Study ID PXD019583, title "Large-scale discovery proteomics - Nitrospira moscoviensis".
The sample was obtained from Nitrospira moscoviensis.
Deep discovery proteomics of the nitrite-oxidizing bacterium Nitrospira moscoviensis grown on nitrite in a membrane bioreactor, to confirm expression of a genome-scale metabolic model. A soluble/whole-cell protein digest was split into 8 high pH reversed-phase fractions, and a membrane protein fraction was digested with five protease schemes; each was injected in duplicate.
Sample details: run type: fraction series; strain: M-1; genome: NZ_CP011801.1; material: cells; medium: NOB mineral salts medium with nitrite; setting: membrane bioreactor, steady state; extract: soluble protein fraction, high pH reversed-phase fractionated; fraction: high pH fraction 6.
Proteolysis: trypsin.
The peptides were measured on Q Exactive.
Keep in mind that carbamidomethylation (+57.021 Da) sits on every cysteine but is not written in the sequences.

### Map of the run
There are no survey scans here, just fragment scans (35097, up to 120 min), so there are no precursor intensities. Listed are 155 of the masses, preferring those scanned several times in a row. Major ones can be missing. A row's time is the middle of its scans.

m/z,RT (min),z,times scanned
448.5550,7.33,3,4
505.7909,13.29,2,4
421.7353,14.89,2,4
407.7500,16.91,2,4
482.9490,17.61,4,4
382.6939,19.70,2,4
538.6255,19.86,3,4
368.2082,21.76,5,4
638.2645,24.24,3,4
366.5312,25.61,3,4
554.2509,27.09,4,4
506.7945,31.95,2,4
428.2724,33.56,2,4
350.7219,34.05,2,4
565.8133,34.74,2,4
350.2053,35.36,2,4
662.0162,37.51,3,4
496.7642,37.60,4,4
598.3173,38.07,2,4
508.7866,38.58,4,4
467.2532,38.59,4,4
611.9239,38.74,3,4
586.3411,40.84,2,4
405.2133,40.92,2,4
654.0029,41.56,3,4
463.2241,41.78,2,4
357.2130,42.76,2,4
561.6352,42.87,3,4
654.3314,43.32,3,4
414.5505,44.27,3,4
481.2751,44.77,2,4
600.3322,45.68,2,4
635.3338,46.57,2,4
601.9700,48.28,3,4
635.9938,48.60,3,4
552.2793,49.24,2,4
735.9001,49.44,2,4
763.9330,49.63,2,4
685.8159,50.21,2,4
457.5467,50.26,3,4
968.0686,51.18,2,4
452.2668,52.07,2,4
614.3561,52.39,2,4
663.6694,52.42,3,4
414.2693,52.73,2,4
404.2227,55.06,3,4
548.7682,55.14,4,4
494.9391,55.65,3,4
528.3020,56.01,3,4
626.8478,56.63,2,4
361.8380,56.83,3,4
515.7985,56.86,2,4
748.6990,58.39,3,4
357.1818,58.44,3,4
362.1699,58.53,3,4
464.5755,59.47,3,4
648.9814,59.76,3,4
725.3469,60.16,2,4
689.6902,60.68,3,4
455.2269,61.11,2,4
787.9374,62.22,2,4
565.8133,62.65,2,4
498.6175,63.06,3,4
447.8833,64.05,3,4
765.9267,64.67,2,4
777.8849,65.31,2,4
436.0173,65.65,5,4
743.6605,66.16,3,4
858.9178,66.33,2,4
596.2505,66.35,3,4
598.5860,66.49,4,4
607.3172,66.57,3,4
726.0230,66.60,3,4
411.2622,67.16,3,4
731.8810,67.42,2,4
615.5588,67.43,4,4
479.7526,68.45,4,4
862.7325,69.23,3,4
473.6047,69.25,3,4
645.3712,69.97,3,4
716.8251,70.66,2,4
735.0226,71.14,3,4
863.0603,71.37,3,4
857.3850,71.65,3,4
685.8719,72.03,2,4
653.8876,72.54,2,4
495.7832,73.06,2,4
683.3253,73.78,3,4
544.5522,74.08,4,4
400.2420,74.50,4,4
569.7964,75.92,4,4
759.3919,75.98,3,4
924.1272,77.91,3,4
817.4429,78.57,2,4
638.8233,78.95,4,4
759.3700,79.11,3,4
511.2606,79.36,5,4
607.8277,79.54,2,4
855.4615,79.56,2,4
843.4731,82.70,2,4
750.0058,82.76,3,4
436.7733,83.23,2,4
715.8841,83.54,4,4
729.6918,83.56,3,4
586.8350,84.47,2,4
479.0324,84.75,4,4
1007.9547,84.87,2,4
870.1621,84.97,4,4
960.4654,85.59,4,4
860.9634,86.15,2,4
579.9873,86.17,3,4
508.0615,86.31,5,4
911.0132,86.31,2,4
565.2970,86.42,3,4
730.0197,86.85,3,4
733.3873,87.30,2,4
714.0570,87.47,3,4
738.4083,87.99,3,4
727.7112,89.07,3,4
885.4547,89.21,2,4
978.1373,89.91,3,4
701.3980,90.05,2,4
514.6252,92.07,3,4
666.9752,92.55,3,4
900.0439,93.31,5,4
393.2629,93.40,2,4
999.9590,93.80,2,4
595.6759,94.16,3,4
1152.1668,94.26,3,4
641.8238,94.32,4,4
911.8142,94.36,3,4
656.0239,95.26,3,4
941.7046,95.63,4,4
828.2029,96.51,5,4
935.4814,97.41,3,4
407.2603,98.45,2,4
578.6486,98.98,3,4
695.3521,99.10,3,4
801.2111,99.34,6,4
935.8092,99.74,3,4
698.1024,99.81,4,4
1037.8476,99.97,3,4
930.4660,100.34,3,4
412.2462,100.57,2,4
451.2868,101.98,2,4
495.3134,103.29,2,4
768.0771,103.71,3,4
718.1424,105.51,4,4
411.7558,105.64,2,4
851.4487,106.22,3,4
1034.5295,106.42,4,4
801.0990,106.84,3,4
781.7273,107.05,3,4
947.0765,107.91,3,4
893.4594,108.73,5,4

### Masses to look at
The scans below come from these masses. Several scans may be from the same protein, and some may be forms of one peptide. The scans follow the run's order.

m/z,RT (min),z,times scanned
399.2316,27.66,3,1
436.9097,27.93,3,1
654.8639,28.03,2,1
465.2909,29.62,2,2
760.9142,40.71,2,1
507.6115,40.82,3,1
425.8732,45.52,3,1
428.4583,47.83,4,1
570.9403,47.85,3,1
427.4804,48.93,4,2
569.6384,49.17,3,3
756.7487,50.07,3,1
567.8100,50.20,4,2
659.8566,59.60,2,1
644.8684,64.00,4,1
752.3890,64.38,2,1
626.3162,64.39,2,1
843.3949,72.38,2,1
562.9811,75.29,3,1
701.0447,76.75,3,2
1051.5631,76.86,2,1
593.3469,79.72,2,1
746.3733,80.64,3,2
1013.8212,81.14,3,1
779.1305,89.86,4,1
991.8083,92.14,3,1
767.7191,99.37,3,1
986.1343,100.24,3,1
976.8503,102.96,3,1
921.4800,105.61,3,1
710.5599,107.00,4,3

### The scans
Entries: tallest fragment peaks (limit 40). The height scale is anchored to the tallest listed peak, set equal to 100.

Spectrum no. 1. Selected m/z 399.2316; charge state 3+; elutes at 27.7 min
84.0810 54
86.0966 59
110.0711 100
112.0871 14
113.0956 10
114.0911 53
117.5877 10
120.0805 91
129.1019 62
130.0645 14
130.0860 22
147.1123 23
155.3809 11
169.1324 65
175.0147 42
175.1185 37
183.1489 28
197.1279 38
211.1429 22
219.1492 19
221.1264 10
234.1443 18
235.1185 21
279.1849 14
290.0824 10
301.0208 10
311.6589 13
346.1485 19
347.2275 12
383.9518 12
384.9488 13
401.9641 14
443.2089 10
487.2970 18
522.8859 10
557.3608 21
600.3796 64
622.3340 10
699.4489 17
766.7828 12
Sequences that fit:
1. HPEKFPLLSK, probability 99%
Source protein: DUF2442 domain-containing protein (NITMOv2_0828, A0A0K2G8H6)
Explained peaks:
y1: 147.1123
y2: 234.1443
y3: 347.2275
y5: 557.3608
y5++: 279.1849
b2: 235.1185
y1-H2O: 129.1019
y1-NH3: 130.0860
b3-H2O: 346.1485
K-NH3 immonium: 84.0810
L/I immonium: 86.0966
H immonium: 110.0711
F immonium: 120.0805

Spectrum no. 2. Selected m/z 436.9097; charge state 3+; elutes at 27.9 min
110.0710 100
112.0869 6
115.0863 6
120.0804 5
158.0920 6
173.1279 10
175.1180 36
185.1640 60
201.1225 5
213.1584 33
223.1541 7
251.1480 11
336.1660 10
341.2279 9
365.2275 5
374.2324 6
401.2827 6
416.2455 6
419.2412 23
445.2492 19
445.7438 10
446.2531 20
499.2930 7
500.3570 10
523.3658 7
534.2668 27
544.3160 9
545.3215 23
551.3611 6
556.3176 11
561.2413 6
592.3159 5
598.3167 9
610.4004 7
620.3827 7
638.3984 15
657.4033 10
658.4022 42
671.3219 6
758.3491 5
Sequences that fit:
1. LARPLSHDLMR, probability 99%
Source protein: BFN domain-containing protein (NITMOv2_3708, A0A0K2GGL2)
Explained peaks:
y1: 175.1180
y3: 419.2412
y4: 534.2668
y5: 671.3219
y5++: 336.1660
y6: 758.3491
y10++: 598.3167
b3: 341.2279
b5: 551.3611
b6: 638.3984
b8++: 445.7438
y1-NH3: 158.0920
b6-H2O: 620.3827
a5: 523.3658
a6: 610.4004
internal LS-CO: 173.1279
internal LS: 201.1225
H immonium: 110.0710
R-NH3 immonium: 112.0869

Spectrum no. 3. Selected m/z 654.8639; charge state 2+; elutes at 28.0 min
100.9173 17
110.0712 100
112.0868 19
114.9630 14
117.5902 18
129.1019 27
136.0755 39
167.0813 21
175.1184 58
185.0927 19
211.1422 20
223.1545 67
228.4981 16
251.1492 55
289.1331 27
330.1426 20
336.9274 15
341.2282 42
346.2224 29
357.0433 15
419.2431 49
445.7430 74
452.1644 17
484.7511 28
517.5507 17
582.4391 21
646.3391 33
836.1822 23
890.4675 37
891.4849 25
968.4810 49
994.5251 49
The same neutral mass as scan 2, in a different charge state and at about the same time. The peaks in common include that scan's b3, b8++, y1 and y3.
Sequences that fit:
1. LARPLSHDLMR, probability 80%
Source protein: BFN domain-containing protein (NITMOv2_3708, A0A0K2GGL2), if the peptide is right
Explained peaks:
y1: 175.1184
y3: 419.2431
y8: 968.4810
y8++: 484.7511
b3: 341.2282
b8: 890.4675
b8++: 445.7430
y2-NH3: 289.1331
p-NH3++: 646.3391
internal PL: 211.1422
H immonium: 110.0712
R-NH3 immonium: 112.0868

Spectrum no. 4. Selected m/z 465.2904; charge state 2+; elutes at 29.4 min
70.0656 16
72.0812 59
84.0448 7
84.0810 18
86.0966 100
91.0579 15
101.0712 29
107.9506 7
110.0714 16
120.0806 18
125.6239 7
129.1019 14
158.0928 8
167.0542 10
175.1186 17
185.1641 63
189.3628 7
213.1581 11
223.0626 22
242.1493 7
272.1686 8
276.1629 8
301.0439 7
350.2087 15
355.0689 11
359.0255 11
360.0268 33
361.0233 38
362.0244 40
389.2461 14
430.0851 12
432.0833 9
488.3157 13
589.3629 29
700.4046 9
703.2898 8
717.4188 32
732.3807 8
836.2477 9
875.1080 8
Sequences that fit:
1. VLQTVITR, probability 99%
Source protein: BFN domain-containing protein (NITMOv2_3708, A0A0K2GGL2)
Explained peaks:
y1: 175.1186
y2: 276.1629
y3: 389.2461
y4: 488.3157
y5: 589.3629
y6: 717.4188
b2: 213.1581
y1-NH3: 158.0928
y6-H2O++: 350.2087
a2: 185.1641
internal LQ: 242.1493
V immonium: 72.0812
Q-NH3 immonium: 84.0448
L/I immonium: 86.0966
Q immonium: 101.0712

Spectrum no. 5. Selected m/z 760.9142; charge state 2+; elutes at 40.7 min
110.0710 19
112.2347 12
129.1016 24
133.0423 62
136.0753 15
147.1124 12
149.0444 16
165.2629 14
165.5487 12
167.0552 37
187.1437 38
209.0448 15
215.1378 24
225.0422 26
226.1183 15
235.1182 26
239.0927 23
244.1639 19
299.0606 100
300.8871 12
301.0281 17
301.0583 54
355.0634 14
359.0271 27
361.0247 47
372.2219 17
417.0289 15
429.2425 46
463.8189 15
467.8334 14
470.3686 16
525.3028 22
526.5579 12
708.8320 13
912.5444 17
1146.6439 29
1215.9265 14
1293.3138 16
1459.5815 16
Sequences that fit:
1. TICPHSVIAIGPQK, probability 99%
Source protein: Ribonuclease (rnhC, A0A0K2G8L7)
Explained peaks:
y1: 147.1124
y3: 372.2219
y4: 429.2425
y9: 912.5444
y10++: 525.3028
y11: 1146.6439
b2: 215.1378
y1-H2O: 129.1016
a2: 187.1437
H immonium: 110.0710
C(cam) immonium: 133.0423

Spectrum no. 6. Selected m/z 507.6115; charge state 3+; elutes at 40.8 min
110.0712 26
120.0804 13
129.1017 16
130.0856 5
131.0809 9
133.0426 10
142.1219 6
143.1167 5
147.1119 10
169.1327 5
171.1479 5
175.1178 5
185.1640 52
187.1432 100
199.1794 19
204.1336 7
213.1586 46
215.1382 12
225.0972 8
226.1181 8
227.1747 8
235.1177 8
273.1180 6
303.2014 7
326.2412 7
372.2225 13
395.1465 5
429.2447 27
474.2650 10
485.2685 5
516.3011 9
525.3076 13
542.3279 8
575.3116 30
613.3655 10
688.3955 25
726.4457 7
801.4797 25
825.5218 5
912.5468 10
Same neutral mass as scan 5, in a different charge state and at about the same time. Shared peaks include scan 5's b2, y1, y3, y4, y9 and y10++.
Sequences that fit:
1. TICPHSVIAIGPQK, probability 99%
Source protein: Ribonuclease (rnhC, A0A0K2G8L7)
Explained peaks:
y1: 147.1119
y3: 372.2225
y4: 429.2447
y5: 542.3279
y6: 613.3655
y7: 726.4457
y8: 825.5218
y9: 912.5468
y10++: 525.3076
b2: 215.1382
b11++: 575.3116
y1-H2O: 129.1017
y1-NH3: 130.0856
y10-H2O++: 516.3011
a2: 187.1432
internal VI-CO: 185.1640
internal VI: 213.1586
internal HS: 225.0972
internal PQ: 226.1181
internal PH: 235.1177
internal CPH: 395.1465
H immonium: 110.0712
C(cam) immonium: 133.0426

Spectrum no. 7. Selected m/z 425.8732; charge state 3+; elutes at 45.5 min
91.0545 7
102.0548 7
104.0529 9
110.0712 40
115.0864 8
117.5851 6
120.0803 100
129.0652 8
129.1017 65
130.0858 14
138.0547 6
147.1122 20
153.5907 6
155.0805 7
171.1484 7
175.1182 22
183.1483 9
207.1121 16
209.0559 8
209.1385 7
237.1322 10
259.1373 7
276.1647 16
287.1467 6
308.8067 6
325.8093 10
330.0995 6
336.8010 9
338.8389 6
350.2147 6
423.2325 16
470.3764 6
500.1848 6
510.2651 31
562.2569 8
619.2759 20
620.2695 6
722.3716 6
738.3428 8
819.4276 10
Sequences that fit:
1. FREEGFSFTR, probability 99%
Source protein: Putative Permease, YjgP/YjgQ family (NITMOv2_1858, A0A0K2GBF1)
Explained peaks:
y1: 175.1182
y2: 276.1647
y3: 423.2325
y4: 510.2651
b4: 562.2569
b5: 619.2759
y2-NH3: 259.1373
b2-NH3: 287.1467
E immonium: 102.0548
F immonium: 120.0803

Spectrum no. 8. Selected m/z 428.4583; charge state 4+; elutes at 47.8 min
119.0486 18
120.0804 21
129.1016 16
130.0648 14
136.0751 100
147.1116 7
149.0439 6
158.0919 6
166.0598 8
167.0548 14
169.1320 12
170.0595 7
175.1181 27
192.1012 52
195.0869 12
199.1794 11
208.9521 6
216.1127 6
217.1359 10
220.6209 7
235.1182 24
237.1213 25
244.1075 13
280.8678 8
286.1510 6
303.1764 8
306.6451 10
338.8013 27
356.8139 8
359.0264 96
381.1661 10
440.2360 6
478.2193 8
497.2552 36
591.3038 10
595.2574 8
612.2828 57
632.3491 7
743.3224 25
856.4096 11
Sequences that fit:
1. YTPHGWILMN(+0.98)GHQR, probability 99%
Source protein: Putative Permease, YjgP/YjgQ family (NITMOv2_1858, A0A0K2GBF1)
Explained peaks:
y1: 175.1181
y2: 303.1764
y3: 440.2360
y3++: 220.6209
y4: 497.2552
y5: 612.2828
y5++: 306.6451
y6: 743.3224
y7: 856.4096
y1-NH3: 158.0919
y2-NH3: 286.1510
y5-NH3: 595.2574
a2: 237.1213
internal HG: 195.0869
internal GW-CO: 216.1127
internal PH: 235.1182
internal GW: 244.1075
internal HGW: 381.1661
internal PHGW: 478.2193
internal PHGWI: 591.3038
Y immonium: 136.0751

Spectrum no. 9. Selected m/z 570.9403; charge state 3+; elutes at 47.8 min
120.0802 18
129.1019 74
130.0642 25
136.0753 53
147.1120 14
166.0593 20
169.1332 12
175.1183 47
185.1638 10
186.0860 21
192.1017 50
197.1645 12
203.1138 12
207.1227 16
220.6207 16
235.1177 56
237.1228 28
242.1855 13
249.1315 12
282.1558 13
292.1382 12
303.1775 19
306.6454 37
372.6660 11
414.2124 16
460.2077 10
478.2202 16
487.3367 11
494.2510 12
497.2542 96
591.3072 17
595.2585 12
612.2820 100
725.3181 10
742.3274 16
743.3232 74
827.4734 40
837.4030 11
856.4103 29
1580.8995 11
Same neutral mass as scan 8, in a different charge state and at about the same time. Recurring here: that scan's y1, y2, y3++, y4, y5, y5++, y6 and y7.
Sequences that fit:
1. YTPHGWILMN(+0.98)GHQR, probability 99%
Source protein: Putative Permease, YjgP/YjgQ family (NITMOv2_1858, A0A0K2GBF1)
Explained peaks:
y1: 175.1183
y2: 303.1775
y3++: 220.6207
y4: 497.2542
y4++: 249.1315
y5: 612.2820
y5++: 306.6454
y6: 743.3232
y7: 856.4103
b6: 742.3274
y5-NH3: 595.2585
b7-H2O: 837.4030
a2: 237.1228
internal PH-CO: 207.1227
internal PH: 235.1177
internal PHG: 292.1382
internal PHGW: 478.2202
internal HGWI: 494.2510
Y immonium: 136.0753

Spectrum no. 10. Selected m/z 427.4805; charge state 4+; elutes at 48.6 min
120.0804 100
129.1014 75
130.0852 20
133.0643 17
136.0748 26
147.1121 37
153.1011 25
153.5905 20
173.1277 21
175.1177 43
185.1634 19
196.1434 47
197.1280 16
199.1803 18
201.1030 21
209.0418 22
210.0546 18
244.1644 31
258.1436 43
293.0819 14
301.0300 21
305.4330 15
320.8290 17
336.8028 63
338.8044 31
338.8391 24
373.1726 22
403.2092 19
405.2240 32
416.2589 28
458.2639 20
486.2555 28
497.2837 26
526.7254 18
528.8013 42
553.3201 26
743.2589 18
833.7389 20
Sequences that fit:
1. KEDIPMLAHHFLQK, probability 90%
Source protein: Acetoacetate metabolism regulatory protein AtoC (atoC, A0A0K2G9H9)
Explained peaks:
y1: 147.1121
y6++: 405.2240
y8++: 497.2837
b2: 258.1436
b3: 373.1726
b4: 486.2555
y1-H2O: 129.1014
y1-NH3: 130.0852
F immonium: 120.0804

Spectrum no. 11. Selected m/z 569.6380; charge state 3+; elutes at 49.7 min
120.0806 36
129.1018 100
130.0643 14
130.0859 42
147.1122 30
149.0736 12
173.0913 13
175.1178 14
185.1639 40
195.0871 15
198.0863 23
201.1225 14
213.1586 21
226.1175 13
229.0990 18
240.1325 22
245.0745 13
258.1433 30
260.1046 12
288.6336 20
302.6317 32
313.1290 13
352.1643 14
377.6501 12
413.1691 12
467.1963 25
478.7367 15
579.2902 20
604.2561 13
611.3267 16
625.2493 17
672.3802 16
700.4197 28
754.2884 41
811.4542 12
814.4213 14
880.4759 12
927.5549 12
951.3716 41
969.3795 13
Sequences that fit:
1. KEDIPMLAHHFLQK, probability 90%
Source protein: Acetoacetate metabolism regulatory protein AtoC (atoC, A0A0K2G9H9)
Explained peaks:
y1: 147.1122
y5: 672.3802
y7: 880.4759
y10++: 611.3267
b2: 258.1433
y1-H2O: 129.1018
y1-NH3: 130.0859
b2-H2O: 240.1325
F immonium: 120.0806

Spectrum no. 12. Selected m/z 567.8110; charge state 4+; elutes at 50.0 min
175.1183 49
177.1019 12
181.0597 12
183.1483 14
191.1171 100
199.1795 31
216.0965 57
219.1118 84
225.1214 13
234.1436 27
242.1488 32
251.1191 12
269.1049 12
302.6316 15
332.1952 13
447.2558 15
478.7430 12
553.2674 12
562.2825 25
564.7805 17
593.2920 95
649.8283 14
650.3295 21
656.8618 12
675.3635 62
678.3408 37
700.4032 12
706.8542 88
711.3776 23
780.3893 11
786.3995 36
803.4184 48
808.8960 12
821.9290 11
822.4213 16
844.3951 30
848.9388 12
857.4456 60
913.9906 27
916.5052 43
Sequences that fit:
1. SQLIIANLSGRGDKDVQQVAR, probability 90%
Source protein: Tryptophan synthase beta chain (trpB, A0A0K2GDL4)
Explained peaks:
y1: 175.1183
y6: 700.4032
y15++: 821.9290
y16++: 857.4456
y17++: 913.9906
b2: 216.0965
y16-NH3++: 848.9388

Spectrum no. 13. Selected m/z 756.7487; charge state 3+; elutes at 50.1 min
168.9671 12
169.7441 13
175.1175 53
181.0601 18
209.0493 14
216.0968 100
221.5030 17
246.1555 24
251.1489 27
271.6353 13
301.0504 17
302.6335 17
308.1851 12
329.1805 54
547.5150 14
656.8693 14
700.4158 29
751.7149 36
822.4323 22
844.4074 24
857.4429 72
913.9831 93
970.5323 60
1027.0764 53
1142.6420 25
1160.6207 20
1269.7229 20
The same neutral mass as scan 12, at another charge and at about the same time. Recurring here: that scan's b2, y1, y6, y16++ and y17++.
Sequences that fit:
1. SQLIIANLSGRGDKDVQQVAR, probability 90%
Source protein: Tryptophan synthase beta chain (trpB, A0A0K2GDL4)
Explained peaks:
y1: 175.1175
y2: 246.1555
y6: 700.4158
y16++: 857.4429
y17++: 913.9831
y18++: 970.5323
y19++: 1027.0764
b2: 216.0968
b3: 329.1805

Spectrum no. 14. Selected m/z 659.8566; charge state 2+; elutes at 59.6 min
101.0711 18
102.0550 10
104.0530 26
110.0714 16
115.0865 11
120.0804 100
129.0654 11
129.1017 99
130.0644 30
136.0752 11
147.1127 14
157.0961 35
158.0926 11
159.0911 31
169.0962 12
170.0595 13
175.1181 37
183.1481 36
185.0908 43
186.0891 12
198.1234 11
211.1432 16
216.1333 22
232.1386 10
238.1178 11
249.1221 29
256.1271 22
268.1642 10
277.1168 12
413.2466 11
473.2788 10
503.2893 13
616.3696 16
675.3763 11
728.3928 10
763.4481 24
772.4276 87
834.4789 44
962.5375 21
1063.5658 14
Sequences that fit:
1. SPATQAFLSQIR, probability 99%
Source protein: Sigma-54 dependent transcriptional regulator (NITMOv2_3257, A0A0K2GG98)
Explained peaks:
y1: 175.1181
y4: 503.2893
y5: 616.3696
y6: 763.4481
y7: 834.4789
y8: 962.5375
b2: 185.0908
b3: 256.1271
y1-NH3: 158.0926
b3-H2O: 238.1178
a2: 157.0961
Q immonium: 101.0711
F immonium: 120.0804

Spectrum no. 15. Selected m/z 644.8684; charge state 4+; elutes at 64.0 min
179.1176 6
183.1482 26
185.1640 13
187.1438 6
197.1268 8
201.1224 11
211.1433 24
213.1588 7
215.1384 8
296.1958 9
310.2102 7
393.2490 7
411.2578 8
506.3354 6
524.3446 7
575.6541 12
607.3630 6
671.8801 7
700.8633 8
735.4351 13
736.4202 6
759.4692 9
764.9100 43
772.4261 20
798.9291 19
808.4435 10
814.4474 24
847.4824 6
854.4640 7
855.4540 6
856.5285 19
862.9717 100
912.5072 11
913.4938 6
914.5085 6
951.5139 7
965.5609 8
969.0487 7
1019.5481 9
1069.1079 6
Sequences that fit:
1. AGTPIVTLVPVGEEVPQRRPGYLK, probability 90%
Source protein: Prevent-host-death family protein (NITMOv2_2773, A0A0K2GEZ0)
Explained peaks:
y10++: 607.3630
y11++: 671.8801
y13++: 764.9100
y14++: 814.4474
y15++: 862.9717
y15+++: 575.6541
y16++: 912.5072
y17++: 969.0487
y19++: 1069.1079
y15-NH3++: 854.4640
b8-H2O: 735.4351
internal PI-CO: 183.1482
internal IV-CO: 185.1640
internal TL-CO: 187.1438
internal VP: 197.1268
internal VT: 201.1224
internal PI: 211.1433
internal IV: 213.1588
internal TL: 215.1384
internal VPV: 296.1958
internal PIV: 310.2102
internal TPIV: 411.2578
internal PIVTL: 524.3446

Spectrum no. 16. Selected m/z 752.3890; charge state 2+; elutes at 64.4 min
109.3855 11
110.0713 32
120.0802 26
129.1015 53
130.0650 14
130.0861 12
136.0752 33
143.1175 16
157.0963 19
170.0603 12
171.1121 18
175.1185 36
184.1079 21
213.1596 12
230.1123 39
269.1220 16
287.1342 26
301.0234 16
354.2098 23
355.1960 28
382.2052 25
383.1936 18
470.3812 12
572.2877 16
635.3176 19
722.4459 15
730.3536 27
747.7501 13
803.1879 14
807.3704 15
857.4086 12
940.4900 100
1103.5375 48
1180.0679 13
Sequences that fit:
1. QTGIYPIASPGGWR at M+1, probability 90%
Source protein: Putative hydrolase subunit (ybgJ, A0A0K2GCN7)
Explained peaks:
y1: 175.1185
y5: 572.2877
y7: 730.3536
y9: 940.4900
y10: 1103.5375
b2: 230.1123
b3: 287.1342
b3-H2O: 269.1220
b4-H2O: 382.2052
b4-NH3: 383.1936
internal GI-CO: 143.1175
internal GI: 171.1121
Y immonium: 136.0752

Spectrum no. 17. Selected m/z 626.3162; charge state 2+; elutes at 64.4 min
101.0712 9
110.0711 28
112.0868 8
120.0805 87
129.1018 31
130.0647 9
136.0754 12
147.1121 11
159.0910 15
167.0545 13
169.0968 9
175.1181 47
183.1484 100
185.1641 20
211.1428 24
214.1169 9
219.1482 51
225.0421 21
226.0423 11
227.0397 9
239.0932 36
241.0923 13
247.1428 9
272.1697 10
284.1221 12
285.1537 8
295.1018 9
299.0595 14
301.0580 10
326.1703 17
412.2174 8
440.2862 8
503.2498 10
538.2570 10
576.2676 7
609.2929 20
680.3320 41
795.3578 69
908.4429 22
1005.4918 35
Sequences that fit:
1. FVPIDAATFDR, probability 90%
Source protein: Putative hydrolase subunit (ybgJ, A0A0K2GCN7)
Explained peaks:
y1: 175.1181
y4: 538.2570
y5: 609.2929
y6: 680.3320
y7: 795.3578
y8: 908.4429
y9: 1005.4918
y9++: 503.2498
b2: 247.1428
a2: 219.1482
internal PI-CO: 183.1484
internal PI: 211.1428
internal PID: 326.1703
R-NH3 immonium: 112.0868
F immonium: 120.0805

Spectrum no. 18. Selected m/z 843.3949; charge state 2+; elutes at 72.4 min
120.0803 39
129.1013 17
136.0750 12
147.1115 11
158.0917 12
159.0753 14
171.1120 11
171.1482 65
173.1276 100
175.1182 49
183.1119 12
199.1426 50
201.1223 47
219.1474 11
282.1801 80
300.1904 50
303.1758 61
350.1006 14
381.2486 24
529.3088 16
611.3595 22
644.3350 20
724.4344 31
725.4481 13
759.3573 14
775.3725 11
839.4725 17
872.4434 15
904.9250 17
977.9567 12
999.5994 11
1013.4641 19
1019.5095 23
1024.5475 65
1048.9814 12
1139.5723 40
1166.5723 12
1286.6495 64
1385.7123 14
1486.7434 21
Sequences that fit:
1. VASM(+15.99)DFFLDDASPVR, probability 99%
Source protein: Iron-sulfur cluster carrier protein (NITMOv2_0339, A0A0K2G844)
Explained peaks:
y1: 175.1182
y5: 529.3088
y6: 644.3350
y7: 759.3573
y8: 872.4434
y9: 1019.5095
y10: 1166.5723
b2: 171.1120
y1-NH3: 158.0917
F immonium: 120.0803
Probably co-isolated: VVTVFDGQDLSHVLR (2+), giving b2 199.1426, b3 300.1904, y5 611.3595, y7 839.4725, y9 1024.5475, y10 1139.5723, y11 1286.6495, y12 1385.7123

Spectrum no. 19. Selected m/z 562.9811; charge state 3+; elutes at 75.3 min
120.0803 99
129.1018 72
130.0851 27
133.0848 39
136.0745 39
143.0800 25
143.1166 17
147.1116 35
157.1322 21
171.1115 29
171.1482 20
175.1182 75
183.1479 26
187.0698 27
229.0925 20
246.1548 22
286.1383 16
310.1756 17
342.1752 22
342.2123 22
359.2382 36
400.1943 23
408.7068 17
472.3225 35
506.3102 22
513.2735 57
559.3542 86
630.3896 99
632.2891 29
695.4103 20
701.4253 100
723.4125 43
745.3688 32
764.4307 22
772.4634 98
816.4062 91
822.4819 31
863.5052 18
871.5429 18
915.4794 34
Sequences that fit:
1. TKAESDLAVAAASILAR, probability 98%
Source protein: Ribonuclease (rnhC, A0A0K2G8L7)
Explained peaks:
y1: 175.1182
y2: 246.1548
y3: 359.2382
y4: 472.3225
y5: 559.3542
y6: 630.3896
y7: 701.4253
y8: 772.4634
b6: 632.2891
b7: 745.3688
b8: 816.4062
b8++: 408.7068
b9: 915.4794
y3-NH3: 342.2123
b8-NH3++: 400.1943
internal AA: 143.0800
internal AV-CO: 143.1166
internal AV: 171.1115

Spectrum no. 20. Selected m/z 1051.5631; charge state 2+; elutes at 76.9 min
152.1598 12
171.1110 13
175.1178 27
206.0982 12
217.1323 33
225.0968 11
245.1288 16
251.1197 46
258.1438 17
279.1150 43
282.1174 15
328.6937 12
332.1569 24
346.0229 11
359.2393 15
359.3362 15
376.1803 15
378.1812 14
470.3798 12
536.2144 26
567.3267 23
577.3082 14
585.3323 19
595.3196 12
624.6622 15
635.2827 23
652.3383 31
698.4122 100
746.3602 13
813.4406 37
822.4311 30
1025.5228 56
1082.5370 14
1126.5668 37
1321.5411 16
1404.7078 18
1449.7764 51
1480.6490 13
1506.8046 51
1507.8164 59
Sequences that fit:
1. AVSLSHGPLLTPDDLPEAIR at M+1, probability 99%
Source protein: Acetoacetate metabolism regulatory protein AtoC (atoC, A0A0K2G9H9)
Explained peaks:
y1: 175.1178
y3: 359.2393
y5: 585.3323
y6: 698.4122
y7: 813.4406
y9: 1025.5228
y10: 1126.5668
y13: 1449.7764
y14: 1506.8046
y15++: 822.4311
b2: 171.1110
b3: 258.1438
b6: 595.3196
b7: 652.3383
y5-H2O: 567.3267
b6-H2O: 577.3082
internal SH: 225.0968
internal SHG: 282.1174
y14 isotope: 1507.8164

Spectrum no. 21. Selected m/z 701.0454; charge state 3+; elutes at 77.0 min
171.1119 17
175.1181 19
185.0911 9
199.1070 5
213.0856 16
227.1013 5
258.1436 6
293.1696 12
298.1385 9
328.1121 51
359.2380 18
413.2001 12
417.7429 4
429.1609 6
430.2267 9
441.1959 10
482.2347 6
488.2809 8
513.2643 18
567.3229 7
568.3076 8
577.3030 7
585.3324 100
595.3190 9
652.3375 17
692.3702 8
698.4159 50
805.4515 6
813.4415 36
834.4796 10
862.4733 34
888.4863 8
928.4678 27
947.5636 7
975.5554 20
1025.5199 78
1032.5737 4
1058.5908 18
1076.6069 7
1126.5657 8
Sequences that fit:
1. AVSLSHGPLLTPDDLPEAIR, probability 99%
Source protein: Acetoacetate metabolism regulatory protein AtoC (atoC, A0A0K2G9H9)
Explained peaks:
y1: 175.1181
y3: 359.2380
y4: 488.2809
y5: 585.3324
y5++: 293.1696
y6: 698.4159
y7: 813.4415
y8: 928.4678
y9: 1025.5199
y9++: 513.2643
y10: 1126.5657
b2: 171.1119
b3: 258.1436
b6: 595.3190
b7: 652.3375
b9: 862.4733
b10: 975.5554
b11: 1076.6069
y5-H2O: 567.3229
y5-NH3: 568.3076
b6-H2O: 577.3030
b11-H2O: 1058.5908
a9: 834.4796
a10: 947.5636
internal PD-CO: 185.0911
internal TP: 199.1070
internal PD: 213.0856
internal PE: 227.1013
internal PEA: 298.1385
internal PDD: 328.1121
internal TPDD: 429.1609
internal PDDL: 441.1959

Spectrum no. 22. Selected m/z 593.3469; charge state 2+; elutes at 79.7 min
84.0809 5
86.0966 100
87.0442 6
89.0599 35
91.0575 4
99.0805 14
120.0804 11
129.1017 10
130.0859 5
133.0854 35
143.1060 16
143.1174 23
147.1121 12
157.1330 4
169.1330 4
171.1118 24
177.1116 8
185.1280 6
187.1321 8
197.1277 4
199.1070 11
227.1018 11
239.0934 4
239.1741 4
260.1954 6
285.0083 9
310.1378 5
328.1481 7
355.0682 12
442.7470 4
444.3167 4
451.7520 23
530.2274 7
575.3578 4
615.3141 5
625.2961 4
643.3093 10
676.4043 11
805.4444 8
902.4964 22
Sequences that fit:
1. GLLPETMALLK, probability 99%
Source protein: Acetoacetate metabolism regulatory protein AtoC (atoC, A0A0K2G9H9)
Explained peaks:
y1: 147.1121
y2: 260.1954
y4: 444.3167
y5: 575.3578
y6: 676.4043
y7: 805.4444
y8: 902.4964
y8++: 451.7520
b2: 171.1118
y1-H2O: 129.1017
y1-NH3: 130.0859
y8-H2O++: 442.7470
a2: 143.1174
internal AL-CO: 157.1330
internal AL: 185.1280
internal PE-CO: 199.1070
internal PE: 227.1018
internal PET-H2O: 310.1378
internal PET: 328.1481
internal PETMA: 530.2274
internal PETMAL: 643.3093
K-NH3 immonium: 84.0809
L/I immonium: 86.0966

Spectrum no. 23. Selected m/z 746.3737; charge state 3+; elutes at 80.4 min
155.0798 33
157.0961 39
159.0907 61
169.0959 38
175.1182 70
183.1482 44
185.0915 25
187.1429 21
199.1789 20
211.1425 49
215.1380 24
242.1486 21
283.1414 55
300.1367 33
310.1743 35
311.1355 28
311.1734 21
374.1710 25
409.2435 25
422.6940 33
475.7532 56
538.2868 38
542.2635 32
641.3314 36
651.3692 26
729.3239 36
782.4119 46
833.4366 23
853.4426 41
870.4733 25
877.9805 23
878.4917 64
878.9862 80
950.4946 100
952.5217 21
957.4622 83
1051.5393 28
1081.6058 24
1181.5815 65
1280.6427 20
Sequences that fit:
1. TKDEWSPLVGSSPAMLEVYK, probability 99%
Source protein: Acetoacetate metabolism regulatory protein AtoC (atoC, A0A0K2G9H9)
Explained peaks:
y2: 310.1743
y3: 409.2435
y4: 538.2868
y5: 651.3692
y6: 782.4119
y7: 853.4426
y8: 950.4946
y8++: 475.7532
y11: 1181.5815
y12: 1280.6427
b6++: 374.1710
b7++: 422.6940
b8: 957.4622
b6-H2O: 729.3239
internal VG: 157.0961
internal PA: 169.0959
internal PL-CO: 183.1482
internal SP: 185.0915
internal PL: 211.1425
internal PAM: 300.1367
internal PAMLE: 542.2635
internal PAMLEV: 641.3314
W immonium: 159.0907

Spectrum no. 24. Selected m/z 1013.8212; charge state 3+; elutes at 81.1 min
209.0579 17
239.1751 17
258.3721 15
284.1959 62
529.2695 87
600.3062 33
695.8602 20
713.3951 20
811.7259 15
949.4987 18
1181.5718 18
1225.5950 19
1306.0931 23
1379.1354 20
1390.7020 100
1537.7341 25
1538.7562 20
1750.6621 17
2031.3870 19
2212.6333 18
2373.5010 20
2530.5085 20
Sequences that fit:
1. AVLFCSGETLEASHFPADLSGHLAPAADR, probability 60%
Source protein: Sigma-54 dependent transcriptional regulator (NITMOv2_3257, A0A0K2GG98), if the peptide is right
Explained peaks:
y5: 529.2695
y6: 600.3062
y7: 713.3951
y14: 1390.7020
y14++: 695.8602
y23++: 1181.5718
b3: 284.1959

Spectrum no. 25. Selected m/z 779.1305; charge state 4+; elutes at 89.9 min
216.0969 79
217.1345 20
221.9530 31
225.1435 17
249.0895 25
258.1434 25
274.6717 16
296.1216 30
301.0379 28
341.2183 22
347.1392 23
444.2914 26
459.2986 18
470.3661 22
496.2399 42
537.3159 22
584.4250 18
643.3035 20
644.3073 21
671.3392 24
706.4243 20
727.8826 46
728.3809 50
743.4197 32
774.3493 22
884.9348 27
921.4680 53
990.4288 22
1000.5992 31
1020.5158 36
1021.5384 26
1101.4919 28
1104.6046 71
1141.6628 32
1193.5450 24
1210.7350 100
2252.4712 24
Sequences that fit:
1. RDKPFVPVNCGALPDTLLESEMFGYEK at M+1, probability 90%
Source protein: Acetoacetate metabolism regulatory protein AtoC (atoC, A0A0K2G9H9)
Explained peaks:
y4: 496.2399
y5: 643.3035
y6: 774.3493
y8: 990.4288
b6: 743.4197
b12++: 671.3392
b13++: 727.8826
y2-H2O: 258.1434
y5 isotope: 644.3073
b13++ isotope: 728.3809

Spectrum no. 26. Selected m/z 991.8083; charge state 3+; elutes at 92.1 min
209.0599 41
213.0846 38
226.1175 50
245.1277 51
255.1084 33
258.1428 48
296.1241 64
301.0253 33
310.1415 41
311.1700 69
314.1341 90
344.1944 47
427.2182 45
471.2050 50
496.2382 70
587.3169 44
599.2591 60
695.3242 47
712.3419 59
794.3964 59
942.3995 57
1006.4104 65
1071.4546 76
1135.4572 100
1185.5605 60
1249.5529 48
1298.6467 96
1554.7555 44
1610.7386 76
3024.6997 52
Sequences that fit:
1. DKPFVPVNCGALPDTLLESEM(+15.99)FGYEK at M+1, probability 60%
Source protein: Acetoacetate metabolism regulatory protein AtoC (atoC, A0A0K2G9H9), if the peptide is right
Explained peaks:
y4: 496.2382
y8: 1006.4104
y9: 1135.4572
b5: 587.3169
b11: 1185.5605
b12: 1298.6467
y2-H2O: 258.1428
y9-CH4SO: 1071.4546
b2-H2O: 226.1175
internal PDT-H2O: 296.1241
internal PVN: 311.1700
internal PDT: 314.1341
internal PFV: 344.1944
internal LPDT: 427.2182
internal PVNCGA: 599.2591

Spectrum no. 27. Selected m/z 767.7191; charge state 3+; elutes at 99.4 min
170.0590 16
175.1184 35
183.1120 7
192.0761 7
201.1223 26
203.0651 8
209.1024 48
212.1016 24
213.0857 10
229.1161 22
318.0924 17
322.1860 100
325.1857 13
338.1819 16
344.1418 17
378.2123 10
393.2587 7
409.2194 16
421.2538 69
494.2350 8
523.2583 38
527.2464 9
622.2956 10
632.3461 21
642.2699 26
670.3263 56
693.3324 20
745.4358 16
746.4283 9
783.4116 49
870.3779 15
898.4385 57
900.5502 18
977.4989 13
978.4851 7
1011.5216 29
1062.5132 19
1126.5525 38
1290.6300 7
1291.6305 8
Sequences that fit:
1. AHLVPNLSDDLDLDLFNAYR, probability 99%
Source protein: Uncharacterized protein (NITMOv2_3488, A0A0K2GFZ4)
Explained peaks:
y1: 175.1184
y2: 338.1819
y3: 409.2194
y4: 523.2583
y5: 670.3263
y6: 783.4116
y7: 898.4385
y8: 1011.5216
y9: 1126.5525
b2: 209.1024
b3: 322.1860
b4: 421.2538
b6: 632.3461
b7: 745.4358
b10: 1062.5132
b12: 1290.6300
a4: 393.2587
internal LS-H2O: 183.1120
internal LS: 201.1223
internal SD: 203.0651
internal PN: 212.1016
internal DL: 229.1161
internal SDD: 318.0924
internal PNL: 325.1857
internal DDL: 344.1418
internal PNLSD: 527.2464
internal PNLSDD: 642.2699
b12 isotope: 1291.6305

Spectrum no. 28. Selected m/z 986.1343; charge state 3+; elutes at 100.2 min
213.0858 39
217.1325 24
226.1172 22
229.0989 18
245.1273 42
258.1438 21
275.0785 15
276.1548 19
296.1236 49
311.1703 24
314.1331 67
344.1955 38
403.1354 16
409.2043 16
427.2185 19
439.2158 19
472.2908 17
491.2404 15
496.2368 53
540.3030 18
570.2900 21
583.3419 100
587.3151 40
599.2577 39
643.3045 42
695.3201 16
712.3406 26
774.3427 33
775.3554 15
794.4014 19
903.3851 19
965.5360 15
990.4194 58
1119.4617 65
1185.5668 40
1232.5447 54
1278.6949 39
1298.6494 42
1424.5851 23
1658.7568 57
Sequences that fit:
1. DKPFVPVNCGALPDTLLESEMFGYEK, probability 90%
Source protein: Acetoacetate metabolism regulatory protein AtoC (atoC, A0A0K2G9H9)
Explained peaks:
y2: 276.1548
y3: 439.2158
y4: 496.2368
y5: 643.3045
y6: 774.3427
y7: 903.3851
y8: 990.4194
y9: 1119.4617
y10: 1232.5447
y14: 1658.7568
b5: 587.3151
b11: 1185.5668
b12: 1298.6494
y2-H2O: 258.1438
b2-H2O: 226.1172
b5-NH3: 570.2900
internal PD: 213.0858
internal PF-CO: 217.1325
internal PF: 245.1273
internal NC: 275.0785
internal PDT-H2O: 296.1236
internal PVN: 311.1703
internal PDT: 314.1331
internal PFV: 344.1955
internal NCGA: 403.1354
internal LPDT: 427.2185
internal KPFV: 472.2908
internal PDTLL: 540.3030
internal PVNCGA: 599.2577

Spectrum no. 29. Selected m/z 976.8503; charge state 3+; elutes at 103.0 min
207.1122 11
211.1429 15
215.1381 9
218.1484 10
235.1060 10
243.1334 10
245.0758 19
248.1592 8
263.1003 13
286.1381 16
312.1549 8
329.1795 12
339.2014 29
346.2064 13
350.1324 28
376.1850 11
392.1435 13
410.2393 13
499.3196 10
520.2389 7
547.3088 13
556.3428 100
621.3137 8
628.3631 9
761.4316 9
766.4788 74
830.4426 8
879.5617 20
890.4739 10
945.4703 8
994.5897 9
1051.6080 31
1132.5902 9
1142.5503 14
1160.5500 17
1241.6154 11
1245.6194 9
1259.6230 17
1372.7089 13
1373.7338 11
Sequences that fit:
1. KSGLIEMADGGTVLFDEIGDLPLPLQAK at M+1, probability 99%
Source protein: Sigma-54 dependent transcriptional regulator (NITMOv2_3257, A0A0K2GG98)
Explained peaks:
y2: 218.1484
y3: 346.2064
y5: 556.3428
y7: 766.4788
y8: 879.5617
y9: 994.5897
y10: 1051.6080
b5: 499.3196
b6: 628.3631
b8: 830.4426
b9: 945.4703
b12: 1160.5500
b13: 1259.6230
b14: 1372.7089
y3-NH3: 329.1795
b12-H2O: 1142.5503
b13-H2O: 1241.6154
b13-H2O++: 621.3137
internal LP: 211.1429
internal IE-CO: 215.1381
internal FD-CO: 235.1060
internal IE: 243.1334
internal DE: 245.0758
internal FD: 263.1003
internal IGD: 286.1381
internal PLQ: 339.2014
internal LFD: 376.1850
internal FDE: 392.1435
internal PLQA: 410.2393

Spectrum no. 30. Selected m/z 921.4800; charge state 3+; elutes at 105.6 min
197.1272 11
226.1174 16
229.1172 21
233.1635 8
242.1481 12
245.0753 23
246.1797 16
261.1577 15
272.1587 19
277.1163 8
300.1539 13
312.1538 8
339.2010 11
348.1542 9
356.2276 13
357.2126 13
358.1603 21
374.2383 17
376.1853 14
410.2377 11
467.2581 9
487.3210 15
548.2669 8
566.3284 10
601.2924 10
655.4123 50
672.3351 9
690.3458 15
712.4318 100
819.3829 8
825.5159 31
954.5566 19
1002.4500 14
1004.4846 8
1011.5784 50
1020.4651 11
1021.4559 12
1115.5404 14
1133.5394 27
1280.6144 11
Sequences that fit:
1. TGLFEAAN(+0.98)GGTLFLDEIGELGPALQVK at M+1, probability 90%
Source protein: Acetoacetate metabolism regulatory protein AtoC (atoC, A0A0K2G9H9)
Explained peaks:
y2: 246.1797
y3: 374.2383
y4: 487.3210
y6: 655.4123
y7: 712.4318
y8: 825.5159
y9: 954.5566
y10: 1011.5784
b3: 272.1587
b5: 548.2669
b7: 690.3458
b11: 1020.4651
b12: 1133.5394
b13: 1280.6144
y3-H2O: 356.2276
y3-NH3: 357.2126
b6-H2O: 601.2924
b7-H2O: 672.3351
b11-H2O: 1002.4500
b12-H2O: 1115.5404
internal GPA: 226.1174
internal LD: 229.1172
internal LF-CO: 233.1635
internal LQ: 242.1481
internal DE: 245.0753
internal LF: 261.1577
internal FE: 277.1163
internal EIG: 300.1539
internal LGPA: 339.2010
internal FEA: 348.1542
internal LDE: 358.1603
internal FLD: 376.1853
internal PALQ: 410.2377

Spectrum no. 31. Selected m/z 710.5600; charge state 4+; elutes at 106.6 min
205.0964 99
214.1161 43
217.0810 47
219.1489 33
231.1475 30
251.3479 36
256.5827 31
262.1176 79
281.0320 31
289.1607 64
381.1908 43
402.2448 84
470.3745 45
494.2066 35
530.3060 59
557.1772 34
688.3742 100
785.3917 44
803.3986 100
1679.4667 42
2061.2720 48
Sequences that fit: unassigned

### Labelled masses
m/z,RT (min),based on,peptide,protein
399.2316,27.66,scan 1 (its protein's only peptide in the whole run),HPEKFPLLSK,DUF2442 domain-containing protein (A0A0K2G8H6) (rests on one peptide)
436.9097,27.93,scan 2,LARPLSHDLMR,BFN domain-containing protein (A0A0K2GGL2)
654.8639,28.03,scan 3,LARPLSHDLMR (uncertain),"BFN domain-containing protein (A0A0K2GGL2), if the peptide is right"
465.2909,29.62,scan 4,VLQTVITR,BFN domain-containing protein (A0A0K2GGL2)
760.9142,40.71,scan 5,TICPHSVIAIGPQK,rnhC
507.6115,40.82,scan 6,TICPHSVIAIGPQK,rnhC
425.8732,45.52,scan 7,FREEGFSFTR,"Putative Permease, YjgP/YjgQ family (A0A0K2GBF1)"
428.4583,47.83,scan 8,YTPHGWILMN(+0.98)GHQR,"Putative Permease, YjgP/YjgQ family (A0A0K2GBF1)"
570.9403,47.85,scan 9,YTPHGWILMN(+0.98)GHQR,"Putative Permease, YjgP/YjgQ family (A0A0K2GBF1)"
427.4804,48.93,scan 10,KEDIPMLAHHFLQK,atoC
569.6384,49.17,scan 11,KEDIPMLAHHFLQK,atoC
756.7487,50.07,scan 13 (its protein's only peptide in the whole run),SQLIIANLSGRGDKDVQQVAR,trpB (rests on one peptide)
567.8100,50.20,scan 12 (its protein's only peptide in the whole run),SQLIIANLSGRGDKDVQQVAR,trpB (rests on one peptide)
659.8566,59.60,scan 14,SPATQAFLSQIR,Sigma-54 dependent transcriptional regulator (A0A0K2GG98)
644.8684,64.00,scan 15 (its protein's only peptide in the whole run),AGTPIVTLVPVGEEVPQRRPGYLK,Prevent-host-death family protein (A0A0K2GEZ0) (rests on one peptide)
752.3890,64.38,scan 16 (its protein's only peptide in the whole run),QTGIYPIASPGGWR at M+1,ybgJ (rests on one peptide)
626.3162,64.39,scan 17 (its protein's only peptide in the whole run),FVPIDAATFDR,ybgJ (rests on one peptide)
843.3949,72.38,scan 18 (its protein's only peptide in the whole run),VASM(+15.99)DFFLDDASPVR,Iron-sulfur cluster carrier protein (A0A0K2G844) (rests on one peptide)
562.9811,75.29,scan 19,TKAESDLAVAAASILAR,rnhC
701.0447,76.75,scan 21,AVSLSHGPLLTPDDLPEAIR,atoC
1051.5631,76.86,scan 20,AVSLSHGPLLTPDDLPEAIR at M+1,atoC
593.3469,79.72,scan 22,GLLPETMALLK,atoC
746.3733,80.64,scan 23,TKDEWSPLVGSSPAMLEVYK,atoC
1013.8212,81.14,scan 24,AVLFCSGETLEASHFPADLSGHLAPAADR (uncertain),"Sigma-54 dependent transcriptional regulator (A0A0K2GG98), if the peptide is right"
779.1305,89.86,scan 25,RDKPFVPVNCGALPDTLLESEMFGYEK at M+1,atoC
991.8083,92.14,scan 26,DKPFVPVNCGALPDTLLESEM(+15.99)FGYEK at M+1 (uncertain),"atoC, if the peptide is right"
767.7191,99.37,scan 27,AHLVPNLSDDLDLDLFNAYR,Uncharacterized protein (A0A0K2GFZ4)
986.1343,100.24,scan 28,DKPFVPVNCGALPDTLLESEMFGYEK,atoC
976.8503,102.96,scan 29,KSGLIEMADGGTVLFDEIGDLPLPLQAK at M+1,Sigma-54 dependent transcriptional regulator (A0A0K2GG98)
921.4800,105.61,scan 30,TGLFEAAN(+0.98)GGTLFLDEIGELGPALQVK at M+1,atoC
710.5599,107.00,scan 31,unlabelled,-

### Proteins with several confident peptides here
- Scans 2 and 4: 2 peptides of BFN domain-containing protein (NITMOv2_3708, A0A0K2GGL2). These scans cover residues 82-92 and 102-109 of its 169 residues. Scan 3 may belong here too.
- Scans 5, 6 and 19: 2 peptides of Ribonuclease (rnhC, A0A0K2G8L7). These scans cover residues 61-74 and 138-154 of its 217 residues.
- Scans 7, 8 and 9: 2 peptides of Putative Permease, YjgP/YjgQ family (NITMOv2_1858, A0A0K2GBF1). These scans cover residues 198-211 and 261-270 of its 363 residues.
- Scans 10, 11, 20, 21, 22, 23, 25, 28 and 30: 7 peptides of Acetoacetate metabolism regulatory protein AtoC (atoC, A0A0K2G9H9). These scans cover residues 137-156, 192-218, 229-255, 319-332, 343-353 and 371-390 of its 467 residues. Scan 26 may belong here too.
- Scans 14 and 29: 2 peptides of Sigma-54 dependent transcriptional regulator (NITMOv2_3257, A0A0K2GG98). These scans cover residues 147-158 and 228-255 of its 467 residues. Scan 24 may belong here too.
- Scans 16 and 17: 2 peptides of Putative hydrolase subunit (ybgJ, A0A0K2GCN7). These scans cover residues 182-195 and 223-233 of its 242 residues.